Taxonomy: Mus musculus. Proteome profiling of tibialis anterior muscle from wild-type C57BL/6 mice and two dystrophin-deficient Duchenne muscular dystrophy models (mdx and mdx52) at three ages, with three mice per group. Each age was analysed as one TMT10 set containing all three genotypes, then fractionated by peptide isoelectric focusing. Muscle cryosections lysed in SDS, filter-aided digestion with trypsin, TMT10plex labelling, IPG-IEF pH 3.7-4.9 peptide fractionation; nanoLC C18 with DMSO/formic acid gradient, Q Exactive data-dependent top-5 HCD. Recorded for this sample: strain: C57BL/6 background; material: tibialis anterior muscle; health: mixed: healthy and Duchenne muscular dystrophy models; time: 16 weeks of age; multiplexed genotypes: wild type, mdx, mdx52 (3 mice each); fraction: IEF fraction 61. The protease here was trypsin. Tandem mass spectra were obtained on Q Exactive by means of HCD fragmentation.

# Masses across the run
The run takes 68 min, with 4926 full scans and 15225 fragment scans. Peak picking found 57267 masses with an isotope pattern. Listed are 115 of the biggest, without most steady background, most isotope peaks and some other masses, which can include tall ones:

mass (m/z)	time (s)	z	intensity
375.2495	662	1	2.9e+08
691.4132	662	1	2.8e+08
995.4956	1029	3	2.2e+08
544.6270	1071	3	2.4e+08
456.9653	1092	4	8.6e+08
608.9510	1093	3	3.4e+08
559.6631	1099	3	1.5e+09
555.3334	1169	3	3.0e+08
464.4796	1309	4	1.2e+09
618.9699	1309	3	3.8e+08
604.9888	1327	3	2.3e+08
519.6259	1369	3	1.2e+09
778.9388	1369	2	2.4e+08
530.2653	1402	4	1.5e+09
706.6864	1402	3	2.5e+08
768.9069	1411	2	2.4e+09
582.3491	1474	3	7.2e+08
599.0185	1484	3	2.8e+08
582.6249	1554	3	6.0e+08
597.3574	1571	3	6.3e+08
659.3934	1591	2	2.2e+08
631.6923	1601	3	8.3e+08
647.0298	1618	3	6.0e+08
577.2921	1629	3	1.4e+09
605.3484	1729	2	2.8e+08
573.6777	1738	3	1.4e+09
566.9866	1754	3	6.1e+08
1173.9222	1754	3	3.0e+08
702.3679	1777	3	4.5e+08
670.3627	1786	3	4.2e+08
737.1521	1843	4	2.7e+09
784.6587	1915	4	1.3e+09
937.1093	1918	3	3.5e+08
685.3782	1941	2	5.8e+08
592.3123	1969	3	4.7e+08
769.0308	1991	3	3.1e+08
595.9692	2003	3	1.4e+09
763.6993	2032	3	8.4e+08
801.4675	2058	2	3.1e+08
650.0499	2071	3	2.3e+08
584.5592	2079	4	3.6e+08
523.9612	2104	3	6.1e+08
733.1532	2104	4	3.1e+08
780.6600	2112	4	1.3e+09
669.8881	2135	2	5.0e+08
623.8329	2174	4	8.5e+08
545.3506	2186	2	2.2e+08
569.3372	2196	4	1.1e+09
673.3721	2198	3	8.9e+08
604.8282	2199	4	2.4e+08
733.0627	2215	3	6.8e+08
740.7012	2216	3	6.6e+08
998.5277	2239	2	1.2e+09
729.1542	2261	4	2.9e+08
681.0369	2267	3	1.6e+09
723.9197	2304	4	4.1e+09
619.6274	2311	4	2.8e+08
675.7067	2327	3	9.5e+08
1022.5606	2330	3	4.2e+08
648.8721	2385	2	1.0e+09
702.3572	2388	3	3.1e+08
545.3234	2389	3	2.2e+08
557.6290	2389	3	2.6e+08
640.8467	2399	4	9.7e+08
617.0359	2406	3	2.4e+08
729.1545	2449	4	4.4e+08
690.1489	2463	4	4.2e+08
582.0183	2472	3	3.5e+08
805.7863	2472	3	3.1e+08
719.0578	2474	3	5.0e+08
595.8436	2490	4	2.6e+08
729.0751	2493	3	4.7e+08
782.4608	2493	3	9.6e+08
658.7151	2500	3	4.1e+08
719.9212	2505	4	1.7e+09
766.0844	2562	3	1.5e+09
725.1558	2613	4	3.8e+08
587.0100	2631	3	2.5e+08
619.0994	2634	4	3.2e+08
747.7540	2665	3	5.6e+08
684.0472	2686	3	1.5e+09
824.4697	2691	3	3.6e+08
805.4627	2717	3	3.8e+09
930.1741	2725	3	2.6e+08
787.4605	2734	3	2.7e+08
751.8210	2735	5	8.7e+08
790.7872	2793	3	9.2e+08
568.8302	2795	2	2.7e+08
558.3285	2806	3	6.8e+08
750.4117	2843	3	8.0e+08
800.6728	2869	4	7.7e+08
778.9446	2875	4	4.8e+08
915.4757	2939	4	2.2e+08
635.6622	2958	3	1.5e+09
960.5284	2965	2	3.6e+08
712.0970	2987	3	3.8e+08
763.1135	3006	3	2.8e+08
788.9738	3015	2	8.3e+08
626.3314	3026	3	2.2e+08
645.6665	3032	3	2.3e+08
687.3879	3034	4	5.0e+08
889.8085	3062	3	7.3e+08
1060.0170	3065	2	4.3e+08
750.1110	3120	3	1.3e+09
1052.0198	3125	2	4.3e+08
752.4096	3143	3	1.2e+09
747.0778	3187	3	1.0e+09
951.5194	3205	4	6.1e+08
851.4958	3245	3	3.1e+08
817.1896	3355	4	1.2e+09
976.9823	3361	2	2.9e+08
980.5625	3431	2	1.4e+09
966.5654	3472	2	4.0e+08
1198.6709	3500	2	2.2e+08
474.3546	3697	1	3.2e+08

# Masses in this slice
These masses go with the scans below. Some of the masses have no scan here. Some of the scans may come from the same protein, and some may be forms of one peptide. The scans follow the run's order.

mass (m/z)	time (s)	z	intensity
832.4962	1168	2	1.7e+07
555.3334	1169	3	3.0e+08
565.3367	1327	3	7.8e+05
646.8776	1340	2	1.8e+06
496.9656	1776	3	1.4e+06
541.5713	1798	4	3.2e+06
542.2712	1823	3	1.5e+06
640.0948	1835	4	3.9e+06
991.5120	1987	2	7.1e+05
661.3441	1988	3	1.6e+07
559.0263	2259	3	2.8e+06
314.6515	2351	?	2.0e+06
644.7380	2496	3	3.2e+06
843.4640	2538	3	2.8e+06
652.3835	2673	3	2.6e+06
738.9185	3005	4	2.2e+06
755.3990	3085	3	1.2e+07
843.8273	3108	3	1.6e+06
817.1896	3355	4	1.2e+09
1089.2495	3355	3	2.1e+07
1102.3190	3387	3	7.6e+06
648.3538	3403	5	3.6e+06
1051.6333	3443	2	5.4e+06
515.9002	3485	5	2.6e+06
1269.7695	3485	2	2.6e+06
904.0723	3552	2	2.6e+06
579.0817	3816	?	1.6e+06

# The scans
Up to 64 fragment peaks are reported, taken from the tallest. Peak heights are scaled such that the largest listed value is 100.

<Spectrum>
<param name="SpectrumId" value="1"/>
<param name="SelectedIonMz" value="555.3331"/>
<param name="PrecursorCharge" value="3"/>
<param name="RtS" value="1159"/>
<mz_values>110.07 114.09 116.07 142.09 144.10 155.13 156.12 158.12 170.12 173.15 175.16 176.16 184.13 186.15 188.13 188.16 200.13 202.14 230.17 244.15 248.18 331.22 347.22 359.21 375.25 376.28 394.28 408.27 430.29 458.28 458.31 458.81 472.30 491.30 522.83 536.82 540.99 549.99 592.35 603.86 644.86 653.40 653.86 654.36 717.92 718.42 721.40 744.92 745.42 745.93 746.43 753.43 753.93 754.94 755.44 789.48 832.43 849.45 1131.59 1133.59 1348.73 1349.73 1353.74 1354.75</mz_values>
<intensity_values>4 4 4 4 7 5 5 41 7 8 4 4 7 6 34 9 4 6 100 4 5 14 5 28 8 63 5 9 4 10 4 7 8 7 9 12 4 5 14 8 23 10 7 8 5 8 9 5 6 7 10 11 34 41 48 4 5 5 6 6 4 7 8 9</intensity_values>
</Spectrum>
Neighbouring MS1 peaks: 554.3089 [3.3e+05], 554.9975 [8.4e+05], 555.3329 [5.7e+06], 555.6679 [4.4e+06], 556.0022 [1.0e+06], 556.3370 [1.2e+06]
Peptide: [+229.1629]-EVK[+229.1629]QETDK[+229.1629] (prob. 99%)
Source protein: Titin (Ttn, A2ASS6)
Identified fragments:
- tag ion, 230.17
- y1, 376.28
- b1, 359.21
- b7 2+, 644.86
- a1, 331.22
- y3, 592.35
- b5 2+, 536.82
- y7 2+, 653.40
- b2, 458.28
- b3 2+, 408.27
- y4, 721.40
- b4 2+, 472.30
- y6 2+, 603.86
- y2, 491.30
- y5, 849.45
- y5-NH3, 832.43
- a2, 430.29

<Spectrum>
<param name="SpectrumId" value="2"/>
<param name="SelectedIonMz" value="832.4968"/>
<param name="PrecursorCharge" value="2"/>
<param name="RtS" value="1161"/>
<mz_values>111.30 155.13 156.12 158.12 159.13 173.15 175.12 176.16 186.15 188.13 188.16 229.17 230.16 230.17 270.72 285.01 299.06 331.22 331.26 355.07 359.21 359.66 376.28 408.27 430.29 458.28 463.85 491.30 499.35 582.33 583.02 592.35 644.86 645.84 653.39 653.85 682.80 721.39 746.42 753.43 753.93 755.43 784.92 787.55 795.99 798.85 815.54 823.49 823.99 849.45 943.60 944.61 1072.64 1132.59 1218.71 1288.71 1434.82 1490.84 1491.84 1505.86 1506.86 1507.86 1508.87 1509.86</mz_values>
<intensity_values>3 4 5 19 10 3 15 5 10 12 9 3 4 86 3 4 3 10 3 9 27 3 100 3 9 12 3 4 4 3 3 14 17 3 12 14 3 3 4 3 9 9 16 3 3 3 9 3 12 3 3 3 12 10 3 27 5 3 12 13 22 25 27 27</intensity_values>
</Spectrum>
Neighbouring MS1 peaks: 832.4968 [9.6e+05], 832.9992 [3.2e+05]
The same neutral mass as scan 1, in a different charge state and at about the same time. The peaks in common include scan 1's b2, b7 2+, y1, y2, y3, y4, y5 and y7 2+.
Peptide: [+229.1629]-EVK[+229.1629]QETDK[+229.1629] (prob. 99%)
Source protein: Titin (Ttn, A2ASS6)
Identified fragments:
- y1, 376.28
- tag ion, 230.17
- b7, 1288.71
- b1, 359.21
- b7 2+, 644.86
- y3, 592.35
- b2, 458.28
- precursor-NH3 2+, 823.99
- y7 2+, 653.39
- b5, 1072.64
- a1, 331.22
- b3, 815.54
- a2, 430.29
- y2, 491.30
- b4 isotope, 944.61
- y4, 721.39
- b4, 943.60
- a3, 787.55
- y5, 849.45
- precursor-H2O 2+, 823.49

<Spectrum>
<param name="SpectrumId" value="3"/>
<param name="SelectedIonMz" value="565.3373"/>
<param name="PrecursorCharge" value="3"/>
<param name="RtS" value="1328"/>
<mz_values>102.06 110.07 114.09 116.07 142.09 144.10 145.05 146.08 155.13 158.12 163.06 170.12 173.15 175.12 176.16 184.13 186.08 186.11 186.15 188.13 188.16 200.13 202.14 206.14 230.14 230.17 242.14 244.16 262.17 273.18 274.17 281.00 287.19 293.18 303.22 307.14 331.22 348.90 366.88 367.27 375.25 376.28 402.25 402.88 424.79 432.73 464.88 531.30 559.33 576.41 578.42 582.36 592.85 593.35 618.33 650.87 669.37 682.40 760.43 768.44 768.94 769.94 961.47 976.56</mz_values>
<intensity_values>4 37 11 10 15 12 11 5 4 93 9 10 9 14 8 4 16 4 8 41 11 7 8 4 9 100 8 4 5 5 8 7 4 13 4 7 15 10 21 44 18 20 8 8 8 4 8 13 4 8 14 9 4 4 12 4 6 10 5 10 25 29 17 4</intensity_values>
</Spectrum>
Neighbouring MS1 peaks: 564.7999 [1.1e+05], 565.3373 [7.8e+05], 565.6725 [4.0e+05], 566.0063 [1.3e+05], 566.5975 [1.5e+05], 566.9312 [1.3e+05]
Peptide: [+229.1629]-TAESVEDK[+229.1629]K[+229.1629] (prob. 99%)
Source protein: a variant or close relative of Titin (Ttn, A2ASS6)
Identified fragments:
- tag ion, 230.17
- y2 2+, 367.27
- y1, 376.28
- b7, 961.47
- b1, 331.22
- b3, 531.30
- b4, 618.33
- y8 2+, 682.40
- y6 2+, 582.36
- y3 2+, 424.79
- b2, 402.25
- b8-H2O 2+, 650.87
- a1, 303.22
- E immonium, 102.06
- precursor-H2O 3+, 559.33

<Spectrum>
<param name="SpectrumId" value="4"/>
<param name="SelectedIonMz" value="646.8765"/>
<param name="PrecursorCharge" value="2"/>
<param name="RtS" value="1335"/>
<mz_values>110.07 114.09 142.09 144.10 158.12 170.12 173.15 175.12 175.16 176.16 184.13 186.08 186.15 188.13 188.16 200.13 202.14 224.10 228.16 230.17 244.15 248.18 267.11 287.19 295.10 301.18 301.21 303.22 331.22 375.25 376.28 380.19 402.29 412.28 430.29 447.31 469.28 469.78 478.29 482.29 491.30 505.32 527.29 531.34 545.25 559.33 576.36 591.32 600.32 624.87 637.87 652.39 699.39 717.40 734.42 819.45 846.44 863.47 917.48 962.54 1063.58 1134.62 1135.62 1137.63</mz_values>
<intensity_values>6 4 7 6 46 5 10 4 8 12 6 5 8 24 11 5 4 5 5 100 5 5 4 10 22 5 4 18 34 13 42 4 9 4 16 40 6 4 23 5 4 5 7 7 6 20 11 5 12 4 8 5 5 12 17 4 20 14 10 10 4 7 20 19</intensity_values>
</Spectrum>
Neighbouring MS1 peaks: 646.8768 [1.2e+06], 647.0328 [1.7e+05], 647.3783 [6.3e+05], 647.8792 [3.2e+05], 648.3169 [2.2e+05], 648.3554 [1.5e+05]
Peptide: [+229.1629]-TVESAEAK[+229.1629] (prob. 99%)
Source protein: a variant or close relative of Titin (Ttn, A2ASS6)
Identified fragments:
- tag ion, 230.17
- y1, 376.28
- y2, 447.31
- b1, 331.22
- b6, 846.44
- b3, 559.33
- a1, 303.22
- y5, 734.42
- b2, 430.29
- y6, 863.47
- b5, 717.40
- y3, 576.36
- b7, 917.48
- y7, 962.54
- a2, 402.29
- precursor-H2O 2+, 637.87
- a3, 531.34
- b5-H2O, 699.39
- b2-H2O, 412.28

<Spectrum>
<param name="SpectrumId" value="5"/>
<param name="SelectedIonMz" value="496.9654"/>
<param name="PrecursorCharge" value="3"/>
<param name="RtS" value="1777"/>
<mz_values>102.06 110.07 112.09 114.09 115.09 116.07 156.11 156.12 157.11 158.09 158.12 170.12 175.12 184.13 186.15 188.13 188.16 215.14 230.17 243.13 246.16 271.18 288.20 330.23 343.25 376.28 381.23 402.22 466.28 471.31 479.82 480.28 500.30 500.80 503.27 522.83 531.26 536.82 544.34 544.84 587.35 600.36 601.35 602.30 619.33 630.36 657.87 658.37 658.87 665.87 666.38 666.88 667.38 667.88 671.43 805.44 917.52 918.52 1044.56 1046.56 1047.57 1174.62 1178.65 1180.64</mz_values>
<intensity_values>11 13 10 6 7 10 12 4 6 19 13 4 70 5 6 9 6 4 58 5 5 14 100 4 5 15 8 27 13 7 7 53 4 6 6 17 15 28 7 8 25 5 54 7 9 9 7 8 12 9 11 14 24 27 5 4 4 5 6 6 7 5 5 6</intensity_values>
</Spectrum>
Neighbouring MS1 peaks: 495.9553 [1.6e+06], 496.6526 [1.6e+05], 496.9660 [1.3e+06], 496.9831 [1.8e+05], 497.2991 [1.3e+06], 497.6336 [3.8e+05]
Peptide: [+229.1629]-GDEAK[+229.1629]LEIR (prob. 99%)
Source protein: Titin (Ttn, A2ASS6)
Identified fragments:
- y2, 288.20
- y1, 175.12
- tag ion, 230.17
- b7 2+, 601.35
- b5 2+, 480.28
- b6 2+, 536.82
- b2, 402.22
- y1-NH3, 158.09
- b3, 531.26
- y2-NH3, 271.18
- E immonium, 102.06
- R-NH3 immonium, 112.09
- y7 2+ isotope, 544.84
- y7 2+, 544.34
- b4, 602.30
- y6 2+, 479.82
- a3, 503.27
- y1-H2O, 157.11
- EAK[+229.1629]L internal, 671.43
- LE internal, 243.13
- LE-CO internal, 215.14

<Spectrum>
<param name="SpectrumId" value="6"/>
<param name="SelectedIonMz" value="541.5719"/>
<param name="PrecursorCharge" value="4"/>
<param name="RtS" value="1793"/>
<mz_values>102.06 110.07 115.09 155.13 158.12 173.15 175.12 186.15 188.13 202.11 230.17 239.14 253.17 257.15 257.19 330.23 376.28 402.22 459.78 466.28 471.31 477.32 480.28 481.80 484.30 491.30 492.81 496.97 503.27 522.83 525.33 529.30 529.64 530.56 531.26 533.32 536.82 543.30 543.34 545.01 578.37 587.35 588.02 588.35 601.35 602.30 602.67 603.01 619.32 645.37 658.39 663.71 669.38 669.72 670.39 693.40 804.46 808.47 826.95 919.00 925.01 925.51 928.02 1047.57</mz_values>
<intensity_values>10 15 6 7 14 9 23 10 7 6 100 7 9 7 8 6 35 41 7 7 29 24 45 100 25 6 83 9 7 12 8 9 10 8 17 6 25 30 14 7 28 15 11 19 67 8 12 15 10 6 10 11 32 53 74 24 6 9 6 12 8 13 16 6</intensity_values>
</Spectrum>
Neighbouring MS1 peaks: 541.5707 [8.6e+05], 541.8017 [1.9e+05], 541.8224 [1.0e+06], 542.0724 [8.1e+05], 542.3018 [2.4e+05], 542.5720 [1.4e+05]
Relative to scan 5, this peptide measures about 674.38 Da heavier. Recurring here: that scan's b2, b3, b4, b5 2+, b6 2+ and b7 2+.
Peptide: [+229.1629]-GDEAK[+229.1629]LEIRDTTK[+229.1629] (prob. 99%)
Source protein: Titin (Ttn, A2ASS6)
Identified fragments:
- tag ion, 230.17
- y6 2+, 481.80
- b7 2+, 601.35
- b5 2+, 480.28
- b2, 402.22
- y1, 376.28
- y3, 578.37
- b6 2+, 536.82
- y4, 693.40
- y2, 477.32
- y11 3+ isotope, 588.35
- b3, 531.26
- y11 3+, 588.02
- E immonium, 102.06
- b10 3+, 529.30
- b4, 602.30
- a3, 503.27
- y10 3+, 545.01

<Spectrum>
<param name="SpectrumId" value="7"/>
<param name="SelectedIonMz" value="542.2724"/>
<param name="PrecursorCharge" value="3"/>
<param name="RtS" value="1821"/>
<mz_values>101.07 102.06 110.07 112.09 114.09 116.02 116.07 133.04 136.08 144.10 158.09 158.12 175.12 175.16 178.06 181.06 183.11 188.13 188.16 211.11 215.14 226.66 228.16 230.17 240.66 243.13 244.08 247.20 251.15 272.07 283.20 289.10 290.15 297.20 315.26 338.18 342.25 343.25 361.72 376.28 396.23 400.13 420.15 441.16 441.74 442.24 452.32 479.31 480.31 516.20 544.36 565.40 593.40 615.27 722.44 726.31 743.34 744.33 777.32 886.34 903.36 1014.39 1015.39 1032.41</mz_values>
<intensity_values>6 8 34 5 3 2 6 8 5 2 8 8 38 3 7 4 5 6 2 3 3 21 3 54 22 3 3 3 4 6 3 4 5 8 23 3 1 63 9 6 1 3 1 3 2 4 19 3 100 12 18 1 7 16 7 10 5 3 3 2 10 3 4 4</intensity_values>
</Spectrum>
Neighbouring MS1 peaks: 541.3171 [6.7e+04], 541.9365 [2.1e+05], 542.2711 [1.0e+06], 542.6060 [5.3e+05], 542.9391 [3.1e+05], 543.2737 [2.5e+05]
Peptide: [+229.1629]-IHLEC[+57.0215]QVD[-18.0106]EDR (prob. 75%); [+229.1629]-IHLEC[+57.0215]QVDE[-18.0106]DR (prob. 10%)
The fragments leave the site open.
Source protein: Titin (Ttn, A2ASS6)
Identified fragments, assuming the first:
- b2, 480.31
- b1, 343.25
- tag ion, 230.17
- y1, 175.12
- H immonium, 110.07
- a1, 315.26
- b2 2+, 240.66
- a2, 452.32
- y5, 615.27
- y4, 516.20
- y7, 903.36
- y6-NH3, 726.31
- b4 2+, 361.72
- C(cam) immonium, 133.04
- y1-NH3, 158.09
- b3 2+, 297.20
- E immonium, 102.06
- b3, 593.40
- b4, 722.44
- Q immonium, 101.07
- R-NH3 immonium, 112.09
- y6, 743.34
- y2, 290.15
- C[+57.0215]Q internal, 289.10
- HL internal, 251.15
- y8, 1032.41
- y8-H2O isotope, 1015.39
- LE-CO internal, 215.14
- VD[-18.0106]ED internal, 441.16
- y8-H2O, 1014.39
- LE internal, 243.13
- y7-NH3, 886.34
- b5 2+, 441.74
- a3, 565.40

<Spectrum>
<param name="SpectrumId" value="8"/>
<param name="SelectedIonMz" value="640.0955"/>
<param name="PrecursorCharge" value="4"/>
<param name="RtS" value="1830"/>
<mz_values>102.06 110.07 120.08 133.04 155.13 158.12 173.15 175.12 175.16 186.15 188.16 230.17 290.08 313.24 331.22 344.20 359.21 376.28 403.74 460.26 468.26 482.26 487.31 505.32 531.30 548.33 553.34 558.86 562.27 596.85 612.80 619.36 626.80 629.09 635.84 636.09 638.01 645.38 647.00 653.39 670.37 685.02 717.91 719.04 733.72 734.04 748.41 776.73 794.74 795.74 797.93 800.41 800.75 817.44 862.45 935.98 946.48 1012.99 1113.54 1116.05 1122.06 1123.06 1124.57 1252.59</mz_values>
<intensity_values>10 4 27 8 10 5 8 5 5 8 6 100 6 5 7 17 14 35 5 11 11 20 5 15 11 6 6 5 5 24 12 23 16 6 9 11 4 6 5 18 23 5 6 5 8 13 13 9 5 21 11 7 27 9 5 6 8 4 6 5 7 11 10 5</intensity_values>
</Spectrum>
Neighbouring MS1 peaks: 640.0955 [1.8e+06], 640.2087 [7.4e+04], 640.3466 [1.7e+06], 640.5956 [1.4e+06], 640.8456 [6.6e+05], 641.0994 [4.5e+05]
Peptide: [+229.1629]-ETARFEC[+57.0215]EISK[+229.1629]ENEK[+229.1629] (prob. 99%)
Source protein: Titin (Ttn, A2ASS6)
Identified fragments:
- tag ion, 230.17
- y1, 376.28
- F immonium, 120.08
- y6 2+, 596.85
- b4-NH3, 670.37
- y3, 619.36
- b6 2+, 482.26
- y7 2+, 653.39
- b4 2+, 344.20
- b8 2+, 626.80
- y2, 505.32
- b1, 359.21
- y4, 748.41
- precursor-NH3 4+ isotope, 636.09
- b3, 531.30
- b2, 460.26
- y9 2+, 797.93
- E immonium, 102.06
- b5-NH3, 817.44
- precursor-NH3 4+, 635.84
- b6-NH3, 946.48
- y14 3+, 733.72
- C(cam) immonium, 133.04
- a1, 331.22
- y8 2+, 717.91
- y5 2+, 553.34
- EC[+57.0215] internal, 290.08
- y11 2+, 935.98
- b8, 1252.59
- b7 2+, 562.27
- y2-H2O, 487.31
- y10 2+, 862.45
- b13 3+, 685.02
- b12 3+, 647.00

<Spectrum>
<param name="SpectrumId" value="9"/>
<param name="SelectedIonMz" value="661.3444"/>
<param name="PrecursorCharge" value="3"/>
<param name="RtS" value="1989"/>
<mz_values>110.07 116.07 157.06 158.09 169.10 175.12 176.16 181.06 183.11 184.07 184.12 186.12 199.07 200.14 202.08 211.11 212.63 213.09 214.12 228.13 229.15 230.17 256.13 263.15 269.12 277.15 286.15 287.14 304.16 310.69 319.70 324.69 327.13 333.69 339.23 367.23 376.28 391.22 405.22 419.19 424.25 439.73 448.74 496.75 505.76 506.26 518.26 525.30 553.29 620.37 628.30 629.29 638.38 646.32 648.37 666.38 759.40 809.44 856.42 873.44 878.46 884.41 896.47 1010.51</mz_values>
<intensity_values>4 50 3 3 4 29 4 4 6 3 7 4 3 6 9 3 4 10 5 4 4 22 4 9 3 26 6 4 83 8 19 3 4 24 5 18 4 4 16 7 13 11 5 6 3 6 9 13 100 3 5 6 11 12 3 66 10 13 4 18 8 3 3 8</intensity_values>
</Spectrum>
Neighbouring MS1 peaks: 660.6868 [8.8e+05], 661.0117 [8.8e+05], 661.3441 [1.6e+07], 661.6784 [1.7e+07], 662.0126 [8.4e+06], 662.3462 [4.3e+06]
Peptide: [+229.1629]-HGEIE[+14.0157]SNVNLQVDER (prob. 90%)
Source protein: Titin (Ttn, A2ASS6)
Identified fragments:
- b3, 553.29
- y2, 304.16
- b4, 666.38
- y1, 175.12
- b3 2+, 277.15
- b4 2+, 333.69
- tag ion, 230.17
- b1, 367.23
- y7, 873.44
- b5 2+, 405.22
- a3, 525.30
- b5, 809.44
- b2, 424.25
- y5, 646.32
- a4, 638.38
- b6-H2O 2+, 439.73
- y6, 759.40
- y4, 518.26
- SN internal, 202.08
- b7, 1010.51
- b6-H2O, 878.46
- b1 2+, 184.12
- y3, 419.19
- NL-CO internal, 200.14
- b7-H2O 2+, 496.75
- y5-NH3, 629.29
- y2-H2O, 286.15
- NV internal, 214.12
- a1, 339.23
- y5-H2O, 628.30
- b6 2+, 448.74
- NL internal, 228.13
- y2-NH3, 287.14
- NV-CO internal, 186.12
- y7-NH3, 856.42
- b2 2+, 212.63
- H immonium, 110.07
- b7 2+, 505.76
- b4-H2O, 648.37
- y1-NH3, 158.09
- b4-H2O 2+, 324.69
- b6, 896.47
- SN-H2O internal, 184.07

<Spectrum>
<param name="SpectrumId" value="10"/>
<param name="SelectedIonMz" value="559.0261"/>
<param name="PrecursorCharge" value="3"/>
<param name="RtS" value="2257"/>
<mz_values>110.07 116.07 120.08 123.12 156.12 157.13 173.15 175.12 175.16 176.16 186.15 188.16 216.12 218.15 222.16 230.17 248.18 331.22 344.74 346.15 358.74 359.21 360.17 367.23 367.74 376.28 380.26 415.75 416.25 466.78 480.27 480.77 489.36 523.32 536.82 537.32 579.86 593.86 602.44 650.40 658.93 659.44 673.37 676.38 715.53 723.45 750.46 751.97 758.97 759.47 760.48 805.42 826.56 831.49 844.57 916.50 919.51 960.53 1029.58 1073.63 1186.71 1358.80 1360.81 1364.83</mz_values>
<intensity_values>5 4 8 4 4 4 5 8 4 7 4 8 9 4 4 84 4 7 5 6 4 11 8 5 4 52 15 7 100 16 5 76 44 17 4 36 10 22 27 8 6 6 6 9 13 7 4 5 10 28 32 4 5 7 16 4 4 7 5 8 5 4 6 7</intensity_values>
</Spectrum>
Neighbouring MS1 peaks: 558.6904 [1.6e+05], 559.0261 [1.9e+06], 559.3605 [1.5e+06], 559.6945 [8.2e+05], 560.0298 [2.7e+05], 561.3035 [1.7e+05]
Peptide: [+229.1629]-EK[+229.1629]DEIILK[+229.1629] (prob. 99%)
Source protein: Titin (Ttn, A2ASS6)
Identified fragments:
- b3 2+, 416.25
- tag ion, 230.17
- b4 2+, 480.77
- y1, 376.28
- y2, 489.36
- b5 2+, 537.32
- y3, 602.44
- b6 2+, 593.86
- y5, 844.57
- y4, 715.53
- b1, 359.21
- b5, 1073.63
- b7 2+, 650.40
- b4, 960.53
- b3, 831.49
- a1, 331.22
- y7 2+, 658.93
- b6, 1186.71
- y5-H2O, 826.56
- b2 2+, 358.74

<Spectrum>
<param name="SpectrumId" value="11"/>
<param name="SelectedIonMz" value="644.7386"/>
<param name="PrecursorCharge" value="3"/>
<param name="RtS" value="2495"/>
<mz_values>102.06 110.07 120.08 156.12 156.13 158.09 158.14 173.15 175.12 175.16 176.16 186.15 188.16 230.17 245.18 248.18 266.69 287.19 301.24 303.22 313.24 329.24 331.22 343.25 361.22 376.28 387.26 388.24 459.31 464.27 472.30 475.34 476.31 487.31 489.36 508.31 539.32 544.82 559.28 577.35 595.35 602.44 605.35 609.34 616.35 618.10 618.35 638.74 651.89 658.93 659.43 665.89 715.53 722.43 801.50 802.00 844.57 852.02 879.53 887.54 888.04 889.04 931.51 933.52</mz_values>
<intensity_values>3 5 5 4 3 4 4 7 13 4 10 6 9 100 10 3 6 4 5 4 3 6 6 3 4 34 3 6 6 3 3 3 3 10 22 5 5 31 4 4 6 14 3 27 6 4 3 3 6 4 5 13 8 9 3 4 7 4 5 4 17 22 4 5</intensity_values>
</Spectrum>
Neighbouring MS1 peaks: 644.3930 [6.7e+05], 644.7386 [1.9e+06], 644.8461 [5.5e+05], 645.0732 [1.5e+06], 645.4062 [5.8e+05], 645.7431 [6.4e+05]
Compared with scan 10, the neutral mass is about 257.14 Da heavier. Recurring here: that scan's y1, y2, y3, y4, y5 and y7 2+. Moved by the same mass, divided by the ion's charge: scan 10's b1 to 616.35 (b4 here), b3 2+ to 544.82 (b6 2+ here), b4 2+ to 609.34 (b7 2+ here), b5 2+ to 665.89 (b8 2+ here), b6 2+ to 722.43 (b9 2+ here).
Peptide: [+229.1629]-TGVEK[+229.1629]DEIILK[+229.1629] (prob. 99%)
Source protein: Titin (Ttn, A2ASS6)
Identified fragments:
- tag ion, 230.17
- y1, 376.28
- b6 2+, 544.82
- b7 2+, 609.34
- y2, 489.36
- y3, 602.44
- b8 2+, 665.89
- b3, 487.31
- y2 2+, 245.18
- b9 2+, 722.43
- y4, 715.53
- y5, 844.57
- b4, 616.35
- b1, 331.22
- a3, 459.31
- b2, 388.24
- y7 2+ isotope, 659.43
- y7 2+, 658.93
- a1, 303.22
- y10 2+ isotope, 802.00
- y10 2+, 801.50
- E immonium, 102.06
- precursor-H2O 3+, 638.74

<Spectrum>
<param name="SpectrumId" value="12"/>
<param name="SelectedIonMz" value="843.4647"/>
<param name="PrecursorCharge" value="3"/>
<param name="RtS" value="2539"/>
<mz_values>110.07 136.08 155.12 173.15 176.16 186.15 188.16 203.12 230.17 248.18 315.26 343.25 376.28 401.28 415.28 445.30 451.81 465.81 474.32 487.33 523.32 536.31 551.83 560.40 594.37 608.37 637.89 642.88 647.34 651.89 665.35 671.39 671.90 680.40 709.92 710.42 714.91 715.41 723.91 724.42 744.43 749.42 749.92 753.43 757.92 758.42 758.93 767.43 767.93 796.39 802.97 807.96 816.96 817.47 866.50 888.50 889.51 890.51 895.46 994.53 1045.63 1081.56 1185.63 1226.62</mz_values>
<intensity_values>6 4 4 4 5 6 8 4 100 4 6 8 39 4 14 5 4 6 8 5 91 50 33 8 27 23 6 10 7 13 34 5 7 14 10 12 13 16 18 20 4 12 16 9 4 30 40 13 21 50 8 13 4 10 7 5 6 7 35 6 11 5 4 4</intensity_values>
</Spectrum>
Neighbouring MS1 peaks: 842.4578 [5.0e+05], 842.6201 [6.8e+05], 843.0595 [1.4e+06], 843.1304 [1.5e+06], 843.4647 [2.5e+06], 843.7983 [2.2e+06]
Peptide: [+229.1629]-LK[+229.1629]ETN[+0.9840]GLSGSSVVMEC[+57.0215]K[+229.1629] via the M+1 peak (prob. 90%)
Source protein: Titin (Ttn, A2ASS6)
Identified fragments:
- tag ion, 230.17
- b5 2+, 523.32
- y4, 796.39
- y2, 536.31
- b11-H2O 2+ isotope, 758.93
- y1, 376.28
- y5, 895.46
- y3, 665.35
- b6 2+, 551.83
- b11-H2O 2+, 758.42
- b7 2+, 608.37
- b11 2+ isotope, 767.93
- b10 2+ isotope, 724.42
- b10 2+, 723.91
- b10-H2O 2+ isotope, 715.41
- b9 2+, 680.40
- b3 2+, 415.28
- b12-H2O 2+, 807.96
- b8 2+, 651.89
- b11 2+, 767.43
- b10-H2O 2+, 714.91
- b5, 1045.63
- b8-H2O 2+, 642.88
- b12 2+ isotope, 817.47
- b1, 343.25
- y3-H2O, 647.34
- b9-H2O 2+ isotope, 671.90
- b13 2+, 866.50
- y6, 994.53
- b4 2+, 465.81
- a1, 315.26
- b9-H2O 2+, 671.39
- y7, 1081.56
- b12 2+, 816.96

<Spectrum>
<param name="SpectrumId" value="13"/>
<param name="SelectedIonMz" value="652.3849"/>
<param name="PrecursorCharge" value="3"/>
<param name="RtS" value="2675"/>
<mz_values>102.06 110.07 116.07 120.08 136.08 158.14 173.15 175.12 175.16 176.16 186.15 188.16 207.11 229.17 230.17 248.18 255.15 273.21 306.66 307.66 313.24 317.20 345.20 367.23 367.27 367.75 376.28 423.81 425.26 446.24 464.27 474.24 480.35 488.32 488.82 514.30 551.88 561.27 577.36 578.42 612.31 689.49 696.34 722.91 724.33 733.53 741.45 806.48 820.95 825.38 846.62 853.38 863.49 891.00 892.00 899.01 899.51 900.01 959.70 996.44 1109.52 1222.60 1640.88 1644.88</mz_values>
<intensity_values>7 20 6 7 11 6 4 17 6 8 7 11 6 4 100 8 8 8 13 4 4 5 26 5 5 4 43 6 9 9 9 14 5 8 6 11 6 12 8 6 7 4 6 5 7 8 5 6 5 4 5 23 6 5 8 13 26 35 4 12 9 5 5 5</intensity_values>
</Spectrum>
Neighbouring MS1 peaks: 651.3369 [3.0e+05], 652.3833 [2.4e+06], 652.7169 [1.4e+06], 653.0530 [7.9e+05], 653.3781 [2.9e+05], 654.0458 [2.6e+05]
Peptide: [+229.1629]-DESYEE[+14.0157]LLK[+229.1629]K[+229.1629] (prob. 90%)
Source protein: Titin (Ttn, A2ASS6)
Identified fragments:
- tag ion, 230.17
- y1, 376.28
- b1, 345.20
- b5, 853.38
- b2, 474.24
- b3, 561.27
- b6, 996.44
- Y immonium, 136.08
- b7, 1109.52
- a2, 446.24
- y2, 733.53
- E immonium, 102.06
- b4, 724.33
- y5 2+, 551.88
- y3 2+, 423.81
- a4, 696.34
- y3, 846.62
- b8, 1222.60
- y8 2+, 741.45
- y2 2+, 367.27
- y4 2+, 480.35
- a1, 317.20
- y4, 959.70
- a5, 825.38

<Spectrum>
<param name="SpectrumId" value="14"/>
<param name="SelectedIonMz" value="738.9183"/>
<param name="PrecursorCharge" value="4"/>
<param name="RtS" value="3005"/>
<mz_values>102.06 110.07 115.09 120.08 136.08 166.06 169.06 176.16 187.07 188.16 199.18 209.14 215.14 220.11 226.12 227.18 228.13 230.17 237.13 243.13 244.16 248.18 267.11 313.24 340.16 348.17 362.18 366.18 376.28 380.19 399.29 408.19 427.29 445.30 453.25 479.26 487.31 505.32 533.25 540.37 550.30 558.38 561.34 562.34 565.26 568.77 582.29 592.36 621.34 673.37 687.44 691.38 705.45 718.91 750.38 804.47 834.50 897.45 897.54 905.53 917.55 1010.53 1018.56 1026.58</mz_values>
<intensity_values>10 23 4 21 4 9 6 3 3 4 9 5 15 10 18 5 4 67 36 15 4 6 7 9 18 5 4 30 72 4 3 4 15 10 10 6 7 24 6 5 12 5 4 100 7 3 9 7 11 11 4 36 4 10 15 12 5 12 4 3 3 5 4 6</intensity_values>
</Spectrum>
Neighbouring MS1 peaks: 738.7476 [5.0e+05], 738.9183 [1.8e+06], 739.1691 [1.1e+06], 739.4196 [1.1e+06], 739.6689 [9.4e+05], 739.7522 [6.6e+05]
Peptide: VHELAAEFISK[+229.1629]PQNLEILEGEK[+229.1629] (prob. 99%)
Source protein: Titin (Ttn, A2ASS6)
Identified fragments:
- y3, 562.34
- y1, 376.28
- tag ion, 230.17
- y4, 691.38
- b2, 237.13
- b3, 366.18
- y2, 505.32
- H immonium, 110.07
- F immonium, 120.08
- PQ internal, 226.12
- PQN internal, 340.16
- SK[+229.1629]-H2O internal, 427.29
- b7, 750.38
- EL internal, 243.13
- EL-CO internal, 215.14
- b8, 897.45
- y5, 804.47
- b5, 550.30
- y4-H2O, 673.37
- b6, 621.34
- b11-H2O 2+, 718.91
- SK[+229.1629] internal, 445.30
- PQNL internal, 453.25
- E immonium, 102.06
- IL-CO internal, 199.18
- PQNLE internal, 582.29
- y2-H2O, 487.31
- HE internal, 267.11
- b4, 479.26
- EG-H2O internal, 169.06
- b9, 1010.53
- ISK[+229.1629]-H2O internal, 540.37
- IL internal, 227.18
- a2, 209.14
- b3-H2O, 348.17
- ISK[+229.1629] internal, 558.38
- NL internal, 228.13
- HEL-H2O internal, 362.18
- y2-H2O 2+, 244.16
- FISK[+229.1629] internal, 705.45
- HEL internal, 380.19
- b16 2+, 1018.56
- y6, 917.55
- EG internal, 187.07

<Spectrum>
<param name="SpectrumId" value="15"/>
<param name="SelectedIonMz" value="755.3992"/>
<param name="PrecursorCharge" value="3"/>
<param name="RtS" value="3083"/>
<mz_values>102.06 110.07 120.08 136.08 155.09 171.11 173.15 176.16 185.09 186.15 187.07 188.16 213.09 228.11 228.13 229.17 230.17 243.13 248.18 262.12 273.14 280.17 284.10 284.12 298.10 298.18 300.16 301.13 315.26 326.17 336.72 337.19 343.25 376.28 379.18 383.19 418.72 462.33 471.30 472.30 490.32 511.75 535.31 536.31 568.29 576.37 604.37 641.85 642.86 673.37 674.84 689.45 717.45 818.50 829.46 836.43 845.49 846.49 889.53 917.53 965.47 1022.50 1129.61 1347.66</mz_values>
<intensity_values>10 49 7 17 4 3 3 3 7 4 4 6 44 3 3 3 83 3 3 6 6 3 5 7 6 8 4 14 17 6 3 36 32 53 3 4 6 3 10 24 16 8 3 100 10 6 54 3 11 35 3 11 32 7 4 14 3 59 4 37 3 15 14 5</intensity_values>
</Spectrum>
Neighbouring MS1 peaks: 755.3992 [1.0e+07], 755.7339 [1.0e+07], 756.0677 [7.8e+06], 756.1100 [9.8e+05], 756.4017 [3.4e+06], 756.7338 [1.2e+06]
Peptide: [+229.1629]-IFNLEAPDIGEYHC[+57.0215]K[+229.1629] (prob. 99%)
Source protein: Titin (Ttn, A2ASS6)
Identified fragments:
- y2, 536.31
- tag ion, 230.17
- b5, 846.49
- b3, 604.37
- y1, 376.28
- H immonium, 110.07
- PD internal, 213.09
- b6, 917.53
- y3 2+, 337.19
- y3, 673.37
- b1, 343.25
- b4, 717.45
- a1, 315.26
- Y immonium, 136.08
- b2, 490.32
- y6, 1022.50
- YH internal, 301.13
- y4, 836.43
- b8, 1129.61
- a4, 689.45
- y7 2+, 568.29
- E immonium, 102.06
- y6 2+, 511.75
- PD-CO internal, 185.09
- APD internal, 284.12
- a5, 818.50
- F immonium, 120.08
- PDI internal, 326.17
- y4 2+, 418.72
- a3, 576.37
- YH-CO internal, 273.14
- FN internal, 262.12
- HC[+57.0215] internal, 298.10
- y9, 1347.66
- IGE internal, 300.16
- PDIG internal, 383.19
- b5-NH3, 829.46
- GE internal, 187.07
- a6, 889.53
- IG internal, 171.11
- LE internal, 243.13
- NL internal, 228.13
- y5, 965.47
- a2, 462.33

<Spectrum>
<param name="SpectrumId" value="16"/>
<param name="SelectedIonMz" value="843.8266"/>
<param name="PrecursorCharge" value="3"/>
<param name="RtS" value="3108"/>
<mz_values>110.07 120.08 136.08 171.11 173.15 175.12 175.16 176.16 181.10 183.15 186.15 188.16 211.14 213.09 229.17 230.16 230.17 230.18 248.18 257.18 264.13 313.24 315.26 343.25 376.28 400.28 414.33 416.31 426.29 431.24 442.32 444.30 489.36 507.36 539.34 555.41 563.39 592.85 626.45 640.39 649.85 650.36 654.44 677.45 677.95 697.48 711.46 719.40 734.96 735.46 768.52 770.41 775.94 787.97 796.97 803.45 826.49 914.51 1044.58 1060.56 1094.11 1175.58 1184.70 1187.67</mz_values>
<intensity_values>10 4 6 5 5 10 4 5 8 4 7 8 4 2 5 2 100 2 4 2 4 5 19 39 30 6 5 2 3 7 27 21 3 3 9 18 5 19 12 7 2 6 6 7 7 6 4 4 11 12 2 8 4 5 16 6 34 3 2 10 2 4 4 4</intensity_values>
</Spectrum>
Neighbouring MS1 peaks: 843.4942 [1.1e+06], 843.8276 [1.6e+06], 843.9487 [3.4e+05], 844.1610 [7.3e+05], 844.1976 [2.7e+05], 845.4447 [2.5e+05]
Peptide: [+229.1629]-LVIAAAK[+229.1629]LDDAGEYTYK[+229.1629] via the M+1 peak (prob. 99%)
Source protein: Titin (Ttn, A2ASS6)
Identified fragments:
- tag ion, 230.17
- b1, 343.25
- y1, 376.28
- b2, 442.32
- a1, 315.26
- b3, 555.41
- b4, 626.45
- b10 2+ isotope, 735.46
- b10 2+, 734.96
- y7, 1060.56
- y2, 539.34
- b9 2+ isotope, 677.95
- b9 2+, 677.45
- y3, 640.39
- b5, 697.48
- y4, 803.45
- Y immonium, 136.08
- a2, 414.33
- b7 2+, 563.39
- y8, 1175.58
- b6, 768.52

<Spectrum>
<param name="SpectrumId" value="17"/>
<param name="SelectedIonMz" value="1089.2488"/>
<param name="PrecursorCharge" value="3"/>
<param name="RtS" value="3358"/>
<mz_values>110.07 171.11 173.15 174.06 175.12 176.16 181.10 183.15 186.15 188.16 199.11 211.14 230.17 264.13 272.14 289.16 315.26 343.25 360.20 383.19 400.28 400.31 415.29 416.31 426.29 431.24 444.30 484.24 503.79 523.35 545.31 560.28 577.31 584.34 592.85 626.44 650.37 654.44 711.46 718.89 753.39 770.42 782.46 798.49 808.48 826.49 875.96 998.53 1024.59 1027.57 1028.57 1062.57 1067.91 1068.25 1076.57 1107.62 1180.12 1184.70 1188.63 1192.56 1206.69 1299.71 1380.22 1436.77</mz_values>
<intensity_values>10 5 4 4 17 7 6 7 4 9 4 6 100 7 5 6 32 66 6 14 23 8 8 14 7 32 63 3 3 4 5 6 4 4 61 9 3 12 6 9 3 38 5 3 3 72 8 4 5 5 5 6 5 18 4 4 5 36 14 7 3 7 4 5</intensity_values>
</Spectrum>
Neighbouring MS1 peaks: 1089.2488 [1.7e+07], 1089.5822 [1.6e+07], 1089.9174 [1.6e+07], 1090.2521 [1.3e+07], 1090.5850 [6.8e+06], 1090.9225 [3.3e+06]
Peptide: [+229.1629]-LTPIGDPTM[+15.9949]VVEW[+31.9898]LHDGK[+229.1629]PLEAANR (prob. 85%)
Source protein: Titin (Ttn, A2ASS6)
Identified fragments:
- tag ion, 230.17
- b6, 826.49
- b1, 343.25
- b2, 444.30
- y9 2+, 592.85
- y7, 770.42
- y9, 1184.70
- y4, 431.24
- a1, 315.26
- precursor-CH4SO 3+ isotope, 1068.25
- y1, 175.12
- a2, 416.31
- PIGD internal, 383.19
- b4, 654.44
- H immonium, 110.07
- a4, 626.44
- y11 2+, 718.89
- GK[+229.1629] internal, 415.29
- y13-NH3 2+, 875.96
- b2-H2O, 426.29
- y10, 1299.71
- PI-CO internal, 183.15
- PI internal, 211.14
- y3, 360.20
- y5, 560.28
- y2, 289.16
- b5, 711.46
- TP-H2O internal, 181.10
- b8, 1024.59
- y11, 1436.77
- y2-NH3, 272.14
- IG internal, 171.11
- precursor-CH4SO 3+, 1067.91
- y9-NH3 2+, 584.34
- TP internal, 199.11
- y15 2+, 998.53
- b3-H2O, 523.35
- b9-CH4SO, 1107.62
- b10-CH4SO, 1206.69
- a6, 798.49
- y7-NH3, 753.39
- y10 2+, 650.37
- b6-H2O, 808.48

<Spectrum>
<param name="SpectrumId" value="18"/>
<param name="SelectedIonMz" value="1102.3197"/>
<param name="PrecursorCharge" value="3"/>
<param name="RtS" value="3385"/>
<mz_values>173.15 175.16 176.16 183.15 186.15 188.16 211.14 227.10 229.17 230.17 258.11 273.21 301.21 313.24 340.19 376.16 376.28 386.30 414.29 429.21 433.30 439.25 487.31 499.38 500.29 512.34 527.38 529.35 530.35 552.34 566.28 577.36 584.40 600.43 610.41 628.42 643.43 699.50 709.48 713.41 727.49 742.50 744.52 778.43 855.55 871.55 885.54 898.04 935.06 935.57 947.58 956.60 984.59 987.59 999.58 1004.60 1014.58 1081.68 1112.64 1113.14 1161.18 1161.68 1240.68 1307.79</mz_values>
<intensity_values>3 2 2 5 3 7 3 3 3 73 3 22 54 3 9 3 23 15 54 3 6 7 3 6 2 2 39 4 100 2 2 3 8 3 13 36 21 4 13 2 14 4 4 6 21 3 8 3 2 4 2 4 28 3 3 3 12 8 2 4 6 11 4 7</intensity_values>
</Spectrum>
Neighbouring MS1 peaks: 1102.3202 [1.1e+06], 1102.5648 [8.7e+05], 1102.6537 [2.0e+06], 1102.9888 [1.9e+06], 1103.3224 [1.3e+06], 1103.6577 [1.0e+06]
Peptide: [+229.1629]-ALLTVQEPPSFVK[+229.1629]EPEPLEVLPGK[+229.1629] (prob. 99%)
Source protein: Titin (Ttn, A2ASS6)
Identified fragments:
- y3, 530.35
- tag ion, 230.17
- b2, 414.29
- b1, 301.21
- b3, 527.38
- b4, 628.42
- b7, 984.59
- y1, 376.28
- a1, 273.21
- y4, 643.43
- b6, 855.55
- a2, 386.30
- b5, 727.49
- b5-H2O, 709.48
- b4-H2O, 610.41
- b9-NH3, 1161.68
- EPL internal, 340.19
- PPSFVK[+229.1629] internal, 885.54
- y8, 1081.68
- y10, 1307.79
- PLEV internal, 439.25
- y2, 433.30
- a3, 499.38
- PL-CO internal, 183.15
- a7, 956.60
- b16 2+ isotope, 1113.14
- y5, 742.50
- a5, 699.50
- b13 2+ isotope, 935.57
- b14 2+, 999.58
- PL internal, 211.14
- K[+229.1629]E internal, 487.31
- EP internal, 227.10
- PPSF internal, 429.21
- a4, 600.43
- y6, 871.55
- QE internal, 258.11
- PLEVL internal, 552.34
- K[+229.1629]EPE internal, 713.41
- y3-H2O, 512.34
- b16 2+, 1112.64
- b13 2+, 935.06
- PEPLE internal, 566.28

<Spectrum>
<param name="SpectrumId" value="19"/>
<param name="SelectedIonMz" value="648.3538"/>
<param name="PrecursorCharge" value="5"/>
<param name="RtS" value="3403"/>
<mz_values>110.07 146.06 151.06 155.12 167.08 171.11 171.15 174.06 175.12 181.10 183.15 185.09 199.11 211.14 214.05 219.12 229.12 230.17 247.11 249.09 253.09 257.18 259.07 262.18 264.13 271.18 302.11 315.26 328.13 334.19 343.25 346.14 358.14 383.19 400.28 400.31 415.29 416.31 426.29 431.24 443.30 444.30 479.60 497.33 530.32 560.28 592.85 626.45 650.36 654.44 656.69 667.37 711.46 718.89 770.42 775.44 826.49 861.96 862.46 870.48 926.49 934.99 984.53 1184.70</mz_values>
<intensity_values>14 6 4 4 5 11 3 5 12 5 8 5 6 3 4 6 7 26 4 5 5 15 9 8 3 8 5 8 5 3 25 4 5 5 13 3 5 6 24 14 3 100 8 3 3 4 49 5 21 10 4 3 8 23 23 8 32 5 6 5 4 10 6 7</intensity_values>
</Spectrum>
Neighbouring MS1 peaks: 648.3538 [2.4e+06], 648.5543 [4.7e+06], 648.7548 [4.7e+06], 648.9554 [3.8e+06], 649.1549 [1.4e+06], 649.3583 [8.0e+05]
Relative to scan 17, this peptide measures about 27.99 Da lighter. Recurring here: scan 17's y1, y4, y5, y7, y9, y9 2+, y10 2+ and y11 2+. Moved by the same mass, divided by the ion's charge: that scan's y15 2+ to 984.53.
Peptide: [+229.1629]-LTPIGDPTM[+15.9949]VVEW[+3.9949]LHDGK[+229.1629]PLEAANR (prob. 80%); [+229.1629]-LTPIGDP[+15.9949]TMVVEW[+3.9949]LHDGK[+229.1629]PLEAANR (prob. 10%)
The fragments leave the site open.
Source protein: Titin (Ttn, A2ASS6)
Identified fragments, assuming the first:
- b2, 444.30
- y9 2+, 592.85
- b6, 826.49
- tag ion, 230.17
- b1, 343.25
- b2-H2O, 426.29
- y7, 770.42
- y11 2+, 718.89
- y10 2+, 650.36
- y4, 431.24
- H immonium, 110.07
- y1, 175.12
- IG internal, 171.11
- y14 2+, 934.99
- b4, 654.44
- y12 2+, 775.44
- b5, 711.46
- PI-CO internal, 183.15
- y11 3+, 479.60
- a1, 315.26
- VE internal, 229.12
- y9, 1184.70
- a2, 416.31
- M[+15.9949]V-CO internal, 219.12
- TP internal, 199.11
- y15 2+, 984.53
- y13-NH3 2+ isotope, 862.46
- GK[+229.1629] internal, 415.29
- a4, 626.45
- TP-H2O internal, 181.10
- y13 2+, 870.48
- PIGD internal, 383.19
- y13-NH3 2+, 861.96
- TM[+15.9949] internal, 249.09
- HD internal, 253.09
- PTM[+15.9949]-H2O internal, 328.13
- PTM[+15.9949] internal, 346.14
- M[+15.9949]V internal, 247.11
- y5, 560.28
- y15 3+, 656.69
- y14-NH3 2+, 926.49
- HDGK[+229.1629] internal, 667.37
- DGK[+229.1629] internal, 530.32
- PI internal, 211.14

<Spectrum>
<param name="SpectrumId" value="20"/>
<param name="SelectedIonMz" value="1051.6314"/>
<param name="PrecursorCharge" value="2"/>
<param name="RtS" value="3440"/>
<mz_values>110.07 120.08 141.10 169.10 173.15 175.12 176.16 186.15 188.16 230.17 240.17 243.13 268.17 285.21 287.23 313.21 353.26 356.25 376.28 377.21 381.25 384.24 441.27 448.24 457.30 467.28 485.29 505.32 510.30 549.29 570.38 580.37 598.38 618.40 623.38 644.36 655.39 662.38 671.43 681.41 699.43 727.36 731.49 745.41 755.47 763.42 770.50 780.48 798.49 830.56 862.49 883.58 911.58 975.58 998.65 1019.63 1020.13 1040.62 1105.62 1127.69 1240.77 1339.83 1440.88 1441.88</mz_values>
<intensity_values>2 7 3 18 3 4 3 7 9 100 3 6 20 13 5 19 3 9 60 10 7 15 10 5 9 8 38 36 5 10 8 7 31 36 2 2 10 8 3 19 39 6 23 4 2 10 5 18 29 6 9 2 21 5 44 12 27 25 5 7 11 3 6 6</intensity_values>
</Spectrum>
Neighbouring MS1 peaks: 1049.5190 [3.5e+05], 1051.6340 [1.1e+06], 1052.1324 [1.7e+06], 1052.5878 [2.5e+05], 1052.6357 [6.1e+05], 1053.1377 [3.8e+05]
Peptide: [+229.1629]-M[+15.9949]ATLTVLEPAVIIEK[+229.1629] (prob. 99%)
Source protein: Titin (Ttn, A2ASS6)
Identified fragments:
- tag ion, 230.17
- y1, 376.28
- y7, 998.65
- b5-CH4SO, 699.43
- b3-CH4SO, 485.29
- y3, 618.40
- y2, 505.32
- b4-CH4SO, 598.38
- b6-CH4SO, 798.49
- precursor-CH4SO 2+ isotope, 1020.13
- b8-CH4SO, 1040.62
- y4, 731.49
- b7-CH4SO, 911.58
- PAV internal, 268.17
- b2-CH4SO, 384.24
- precursor-CH4SO 2+, 1019.63
- y9, 1240.77
- b5, 763.42
- b1, 377.21
- b3, 549.29
- b6, 862.49
- b4, 662.38
- PAVI internal, 381.25
- y8, 1127.69
- y5, 830.56
- y11 isotope, 1441.88
- y11, 1440.88
- b2, 448.24
- b7, 975.58
- b5-H2O, 745.41
- y10, 1339.83
- PAVIIE internal, 623.38
- y6-H2O, 883.58
- b4-H2O, 644.36

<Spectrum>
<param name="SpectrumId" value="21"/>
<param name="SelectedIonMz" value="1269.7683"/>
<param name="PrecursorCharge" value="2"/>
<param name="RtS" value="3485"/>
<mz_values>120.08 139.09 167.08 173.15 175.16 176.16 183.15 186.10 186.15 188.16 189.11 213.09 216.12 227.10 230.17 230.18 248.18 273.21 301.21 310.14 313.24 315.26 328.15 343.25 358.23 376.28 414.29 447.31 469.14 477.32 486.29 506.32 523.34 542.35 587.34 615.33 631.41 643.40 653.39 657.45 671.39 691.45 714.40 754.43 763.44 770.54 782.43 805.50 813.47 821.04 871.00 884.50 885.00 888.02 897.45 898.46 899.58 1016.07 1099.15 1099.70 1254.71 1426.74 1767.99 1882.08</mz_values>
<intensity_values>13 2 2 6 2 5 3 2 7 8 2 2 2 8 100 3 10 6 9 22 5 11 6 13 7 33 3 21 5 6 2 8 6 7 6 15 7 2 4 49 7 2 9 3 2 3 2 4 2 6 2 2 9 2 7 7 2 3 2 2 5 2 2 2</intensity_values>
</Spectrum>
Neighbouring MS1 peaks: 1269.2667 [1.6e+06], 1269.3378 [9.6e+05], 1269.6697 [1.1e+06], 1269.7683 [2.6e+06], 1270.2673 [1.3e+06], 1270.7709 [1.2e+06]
Peptide: [+229.1629]-IYFEDK[+229.1629]IASLEIPLAK[+229.1629] via the M+1 peak (prob. 99%)
Source protein: Titin (Ttn, A2ASS6)
Identified fragments:
- tag ion, 230.17
- y4, 657.45
- y1, 376.28
- y2, 447.31
- b1, 343.25
- F immonium, 120.08
- a1, 315.26
- b11 2+ isotope, 885.00
- b2, 506.32
- b5 isotope, 898.46
- b5, 897.45
- y11 2+, 821.04
- b6, 1254.71
- b3, 653.39
- y5, 770.54
- b9-H2O 2+, 754.43
- b11 2+, 884.50
- b4, 782.43
- b11, 1767.99
- y8, 1099.70
- b9 2+, 763.44
- y6, 899.58

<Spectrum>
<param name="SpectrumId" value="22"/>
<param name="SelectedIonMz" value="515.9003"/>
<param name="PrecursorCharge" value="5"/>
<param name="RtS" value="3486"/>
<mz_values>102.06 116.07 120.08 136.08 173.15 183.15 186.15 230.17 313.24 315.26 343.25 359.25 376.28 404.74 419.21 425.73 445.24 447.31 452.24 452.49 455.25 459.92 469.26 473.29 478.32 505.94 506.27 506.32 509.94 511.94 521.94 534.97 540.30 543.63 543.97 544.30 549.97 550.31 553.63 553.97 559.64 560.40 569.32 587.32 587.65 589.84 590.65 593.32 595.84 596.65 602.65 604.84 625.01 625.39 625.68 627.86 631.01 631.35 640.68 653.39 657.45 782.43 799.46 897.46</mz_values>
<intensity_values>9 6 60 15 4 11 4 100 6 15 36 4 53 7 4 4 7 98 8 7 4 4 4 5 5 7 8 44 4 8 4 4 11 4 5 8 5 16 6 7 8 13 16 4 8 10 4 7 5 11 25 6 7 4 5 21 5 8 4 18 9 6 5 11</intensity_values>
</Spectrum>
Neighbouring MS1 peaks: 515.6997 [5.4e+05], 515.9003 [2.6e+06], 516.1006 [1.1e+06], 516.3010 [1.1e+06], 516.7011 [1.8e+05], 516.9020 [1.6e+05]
Peptide: [+229.1629]-IYFEDK[+229.1629]IASLEIPLAK[+229.1629] with a calcium ion in place of two protons (+37.947 Da) (unlocalised) (prob. 90%)
Source protein: Titin (Ttn, A2ASS6)
Identified fragments:
- tag ion, 230.17
- y2, 447.31
- F immonium, 120.08
- y1, 376.28
- b2, 506.32
- b1, 343.25
- b6 2+, 627.86
- b3, 653.39
- y8 2+, 569.32
- a1, 315.26
- Y immonium, 136.08
- y3, 560.40
- b5, 897.46
- y4, 657.45
- E immonium, 102.06
- b4, 782.43
- y9 2+, 604.84
- DK[+229.1629] internal, 473.29
- y9-H2O 2+, 595.84
- a2, 478.32
- y6 2+, 469.26
- a3, 625.39
- y1-NH3, 359.25

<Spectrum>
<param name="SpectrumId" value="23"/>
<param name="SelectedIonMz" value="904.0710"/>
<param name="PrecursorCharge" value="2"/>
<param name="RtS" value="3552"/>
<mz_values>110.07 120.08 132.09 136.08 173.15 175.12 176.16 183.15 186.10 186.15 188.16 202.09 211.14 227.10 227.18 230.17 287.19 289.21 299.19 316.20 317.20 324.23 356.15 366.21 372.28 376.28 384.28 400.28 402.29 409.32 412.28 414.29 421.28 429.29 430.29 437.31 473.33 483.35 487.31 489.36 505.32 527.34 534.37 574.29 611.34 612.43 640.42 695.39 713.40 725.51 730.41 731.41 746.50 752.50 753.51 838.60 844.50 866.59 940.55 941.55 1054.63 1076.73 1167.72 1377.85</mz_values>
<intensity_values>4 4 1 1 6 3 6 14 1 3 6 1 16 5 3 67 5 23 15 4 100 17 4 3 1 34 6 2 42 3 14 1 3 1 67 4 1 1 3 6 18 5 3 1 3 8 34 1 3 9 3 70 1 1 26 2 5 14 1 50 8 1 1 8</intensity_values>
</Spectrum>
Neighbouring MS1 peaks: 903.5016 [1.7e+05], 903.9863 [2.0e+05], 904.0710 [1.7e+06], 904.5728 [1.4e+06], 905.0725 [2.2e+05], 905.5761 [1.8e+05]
Peptide: [+229.1629]-SIPLLLPLPEEK[+229.1629] (prob. 99%)
Source protein: Titin (Ttn, A2ASS6)
Identified fragments:
- b1, 317.20
- y4, 731.41
- tag ion, 230.17
- b2, 430.29
- y6, 941.55
- a2, 402.29
- y1, 376.28
- b4, 640.42
- b5, 753.51
- a1, 289.21
- y2, 505.32
- IPL internal, 324.23
- IP internal, 211.14
- b2-H2O, 412.28
- IP-CO internal, 183.15
- b6, 866.59
- a5, 725.51
- a4, 612.43
- y10, 1377.85
- y7, 1054.63
- b3, 527.34
- y5, 844.50
- PE internal, 227.10
- IPLL internal, 437.31
- PEE internal, 356.15
- LPLP internal, 421.28
- y2-H2O, 487.31
- PLLLP internal, 534.37
- y4-H2O, 713.40
- LL internal, 227.18
- a6, 838.60
- y8, 1167.72
- b8, 1076.73

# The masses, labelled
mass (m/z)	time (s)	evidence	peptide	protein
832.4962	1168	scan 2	[+229.1629]-EVK[+229.1629]QETDK[+229.1629]	Ttn
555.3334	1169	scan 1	[+229.1629]-EVK[+229.1629]QETDK[+229.1629]	Ttn
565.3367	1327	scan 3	[+229.1629]-TAESVEDK[+229.1629]K[+229.1629]	a variant or close relative of Ttn
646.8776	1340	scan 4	[+229.1629]-TVESAEAK[+229.1629]	a variant or close relative of Ttn
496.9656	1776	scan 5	[+229.1629]-GDEAK[+229.1629]LEIR	Ttn
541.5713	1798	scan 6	[+229.1629]-GDEAK[+229.1629]LEIRDTTK[+229.1629]	Ttn
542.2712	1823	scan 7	[+229.1629]-IHLEC[+57.0215]QVD[-18.0106]EDR (site uncertain)	Ttn
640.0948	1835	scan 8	[+229.1629]-ETARFEC[+57.0215]EISK[+229.1629]ENEK[+229.1629]	Ttn
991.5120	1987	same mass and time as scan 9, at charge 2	[+229.1629]-HGEIE[+14.0157]SNVNLQVDER	Ttn
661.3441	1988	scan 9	[+229.1629]-HGEIE[+14.0157]SNVNLQVDER	Ttn
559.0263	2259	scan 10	[+229.1629]-EK[+229.1629]DEIILK[+229.1629]	Ttn
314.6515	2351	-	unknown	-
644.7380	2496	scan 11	[+229.1629]-TGVEK[+229.1629]DEIILK[+229.1629]	Ttn
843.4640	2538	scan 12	[+229.1629]-LK[+229.1629]ETN[+0.9840]GLSGSSVVMEC[+57.0215]K[+229.1629] via the M+1 peak	Ttn
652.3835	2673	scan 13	[+229.1629]-DESYEE[+14.0157]LLK[+229.1629]K[+229.1629]	Ttn
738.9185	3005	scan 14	VHELAAEFISK[+229.1629]PQNLEILEGEK[+229.1629]	Ttn
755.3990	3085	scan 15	[+229.1629]-IFNLEAPDIGEYHC[+57.0215]K[+229.1629]	Ttn
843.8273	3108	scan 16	[+229.1629]-LVIAAAK[+229.1629]LDDAGEYTYK[+229.1629] via the M+1 peak	Ttn
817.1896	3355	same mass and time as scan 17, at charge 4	[+229.1629]-LTPIGDPTM[+15.9949]VVEW[+31.9898]LHDGK[+229.1629]PLEAANR	Ttn
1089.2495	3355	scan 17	[+229.1629]-LTPIGDPTM[+15.9949]VVEW[+31.9898]LHDGK[+229.1629]PLEAANR	Ttn
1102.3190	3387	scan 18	[+229.1629]-ALLTVQEPPSFVK[+229.1629]EPEPLEVLPGK[+229.1629]	Ttn
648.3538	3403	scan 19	[+229.1629]-LTPIGDPTM[+15.9949]VVEW[+3.9949]LHDGK[+229.1629]PLEAANR (site uncertain)	Ttn
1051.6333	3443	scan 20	[+229.1629]-M[+15.9949]ATLTVLEPAVIIEK[+229.1629]	Ttn
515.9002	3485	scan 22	[+229.1629]-IYFEDK[+229.1629]IASLEIPLAK[+229.1629] + a calcium ion in place of two protons (+37.947 Da) (site open)	Ttn
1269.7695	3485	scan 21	[+229.1629]-IYFEDK[+229.1629]IASLEIPLAK[+229.1629] via the M+1 peak	Ttn
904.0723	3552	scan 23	[+229.1629]-SIPLLLPLPEEK[+229.1629]	Ttn
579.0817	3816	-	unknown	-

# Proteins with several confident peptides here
- Scans 1, 2, 3, 4, 5, 6, 7, 8, 9, 10, 11, 12, 13, 14, 15, 16, 17, 18, 19, 20, 21, 22 and 23: 20 peptides of Titin (Ttn, A2ASS6) or of its close relatives.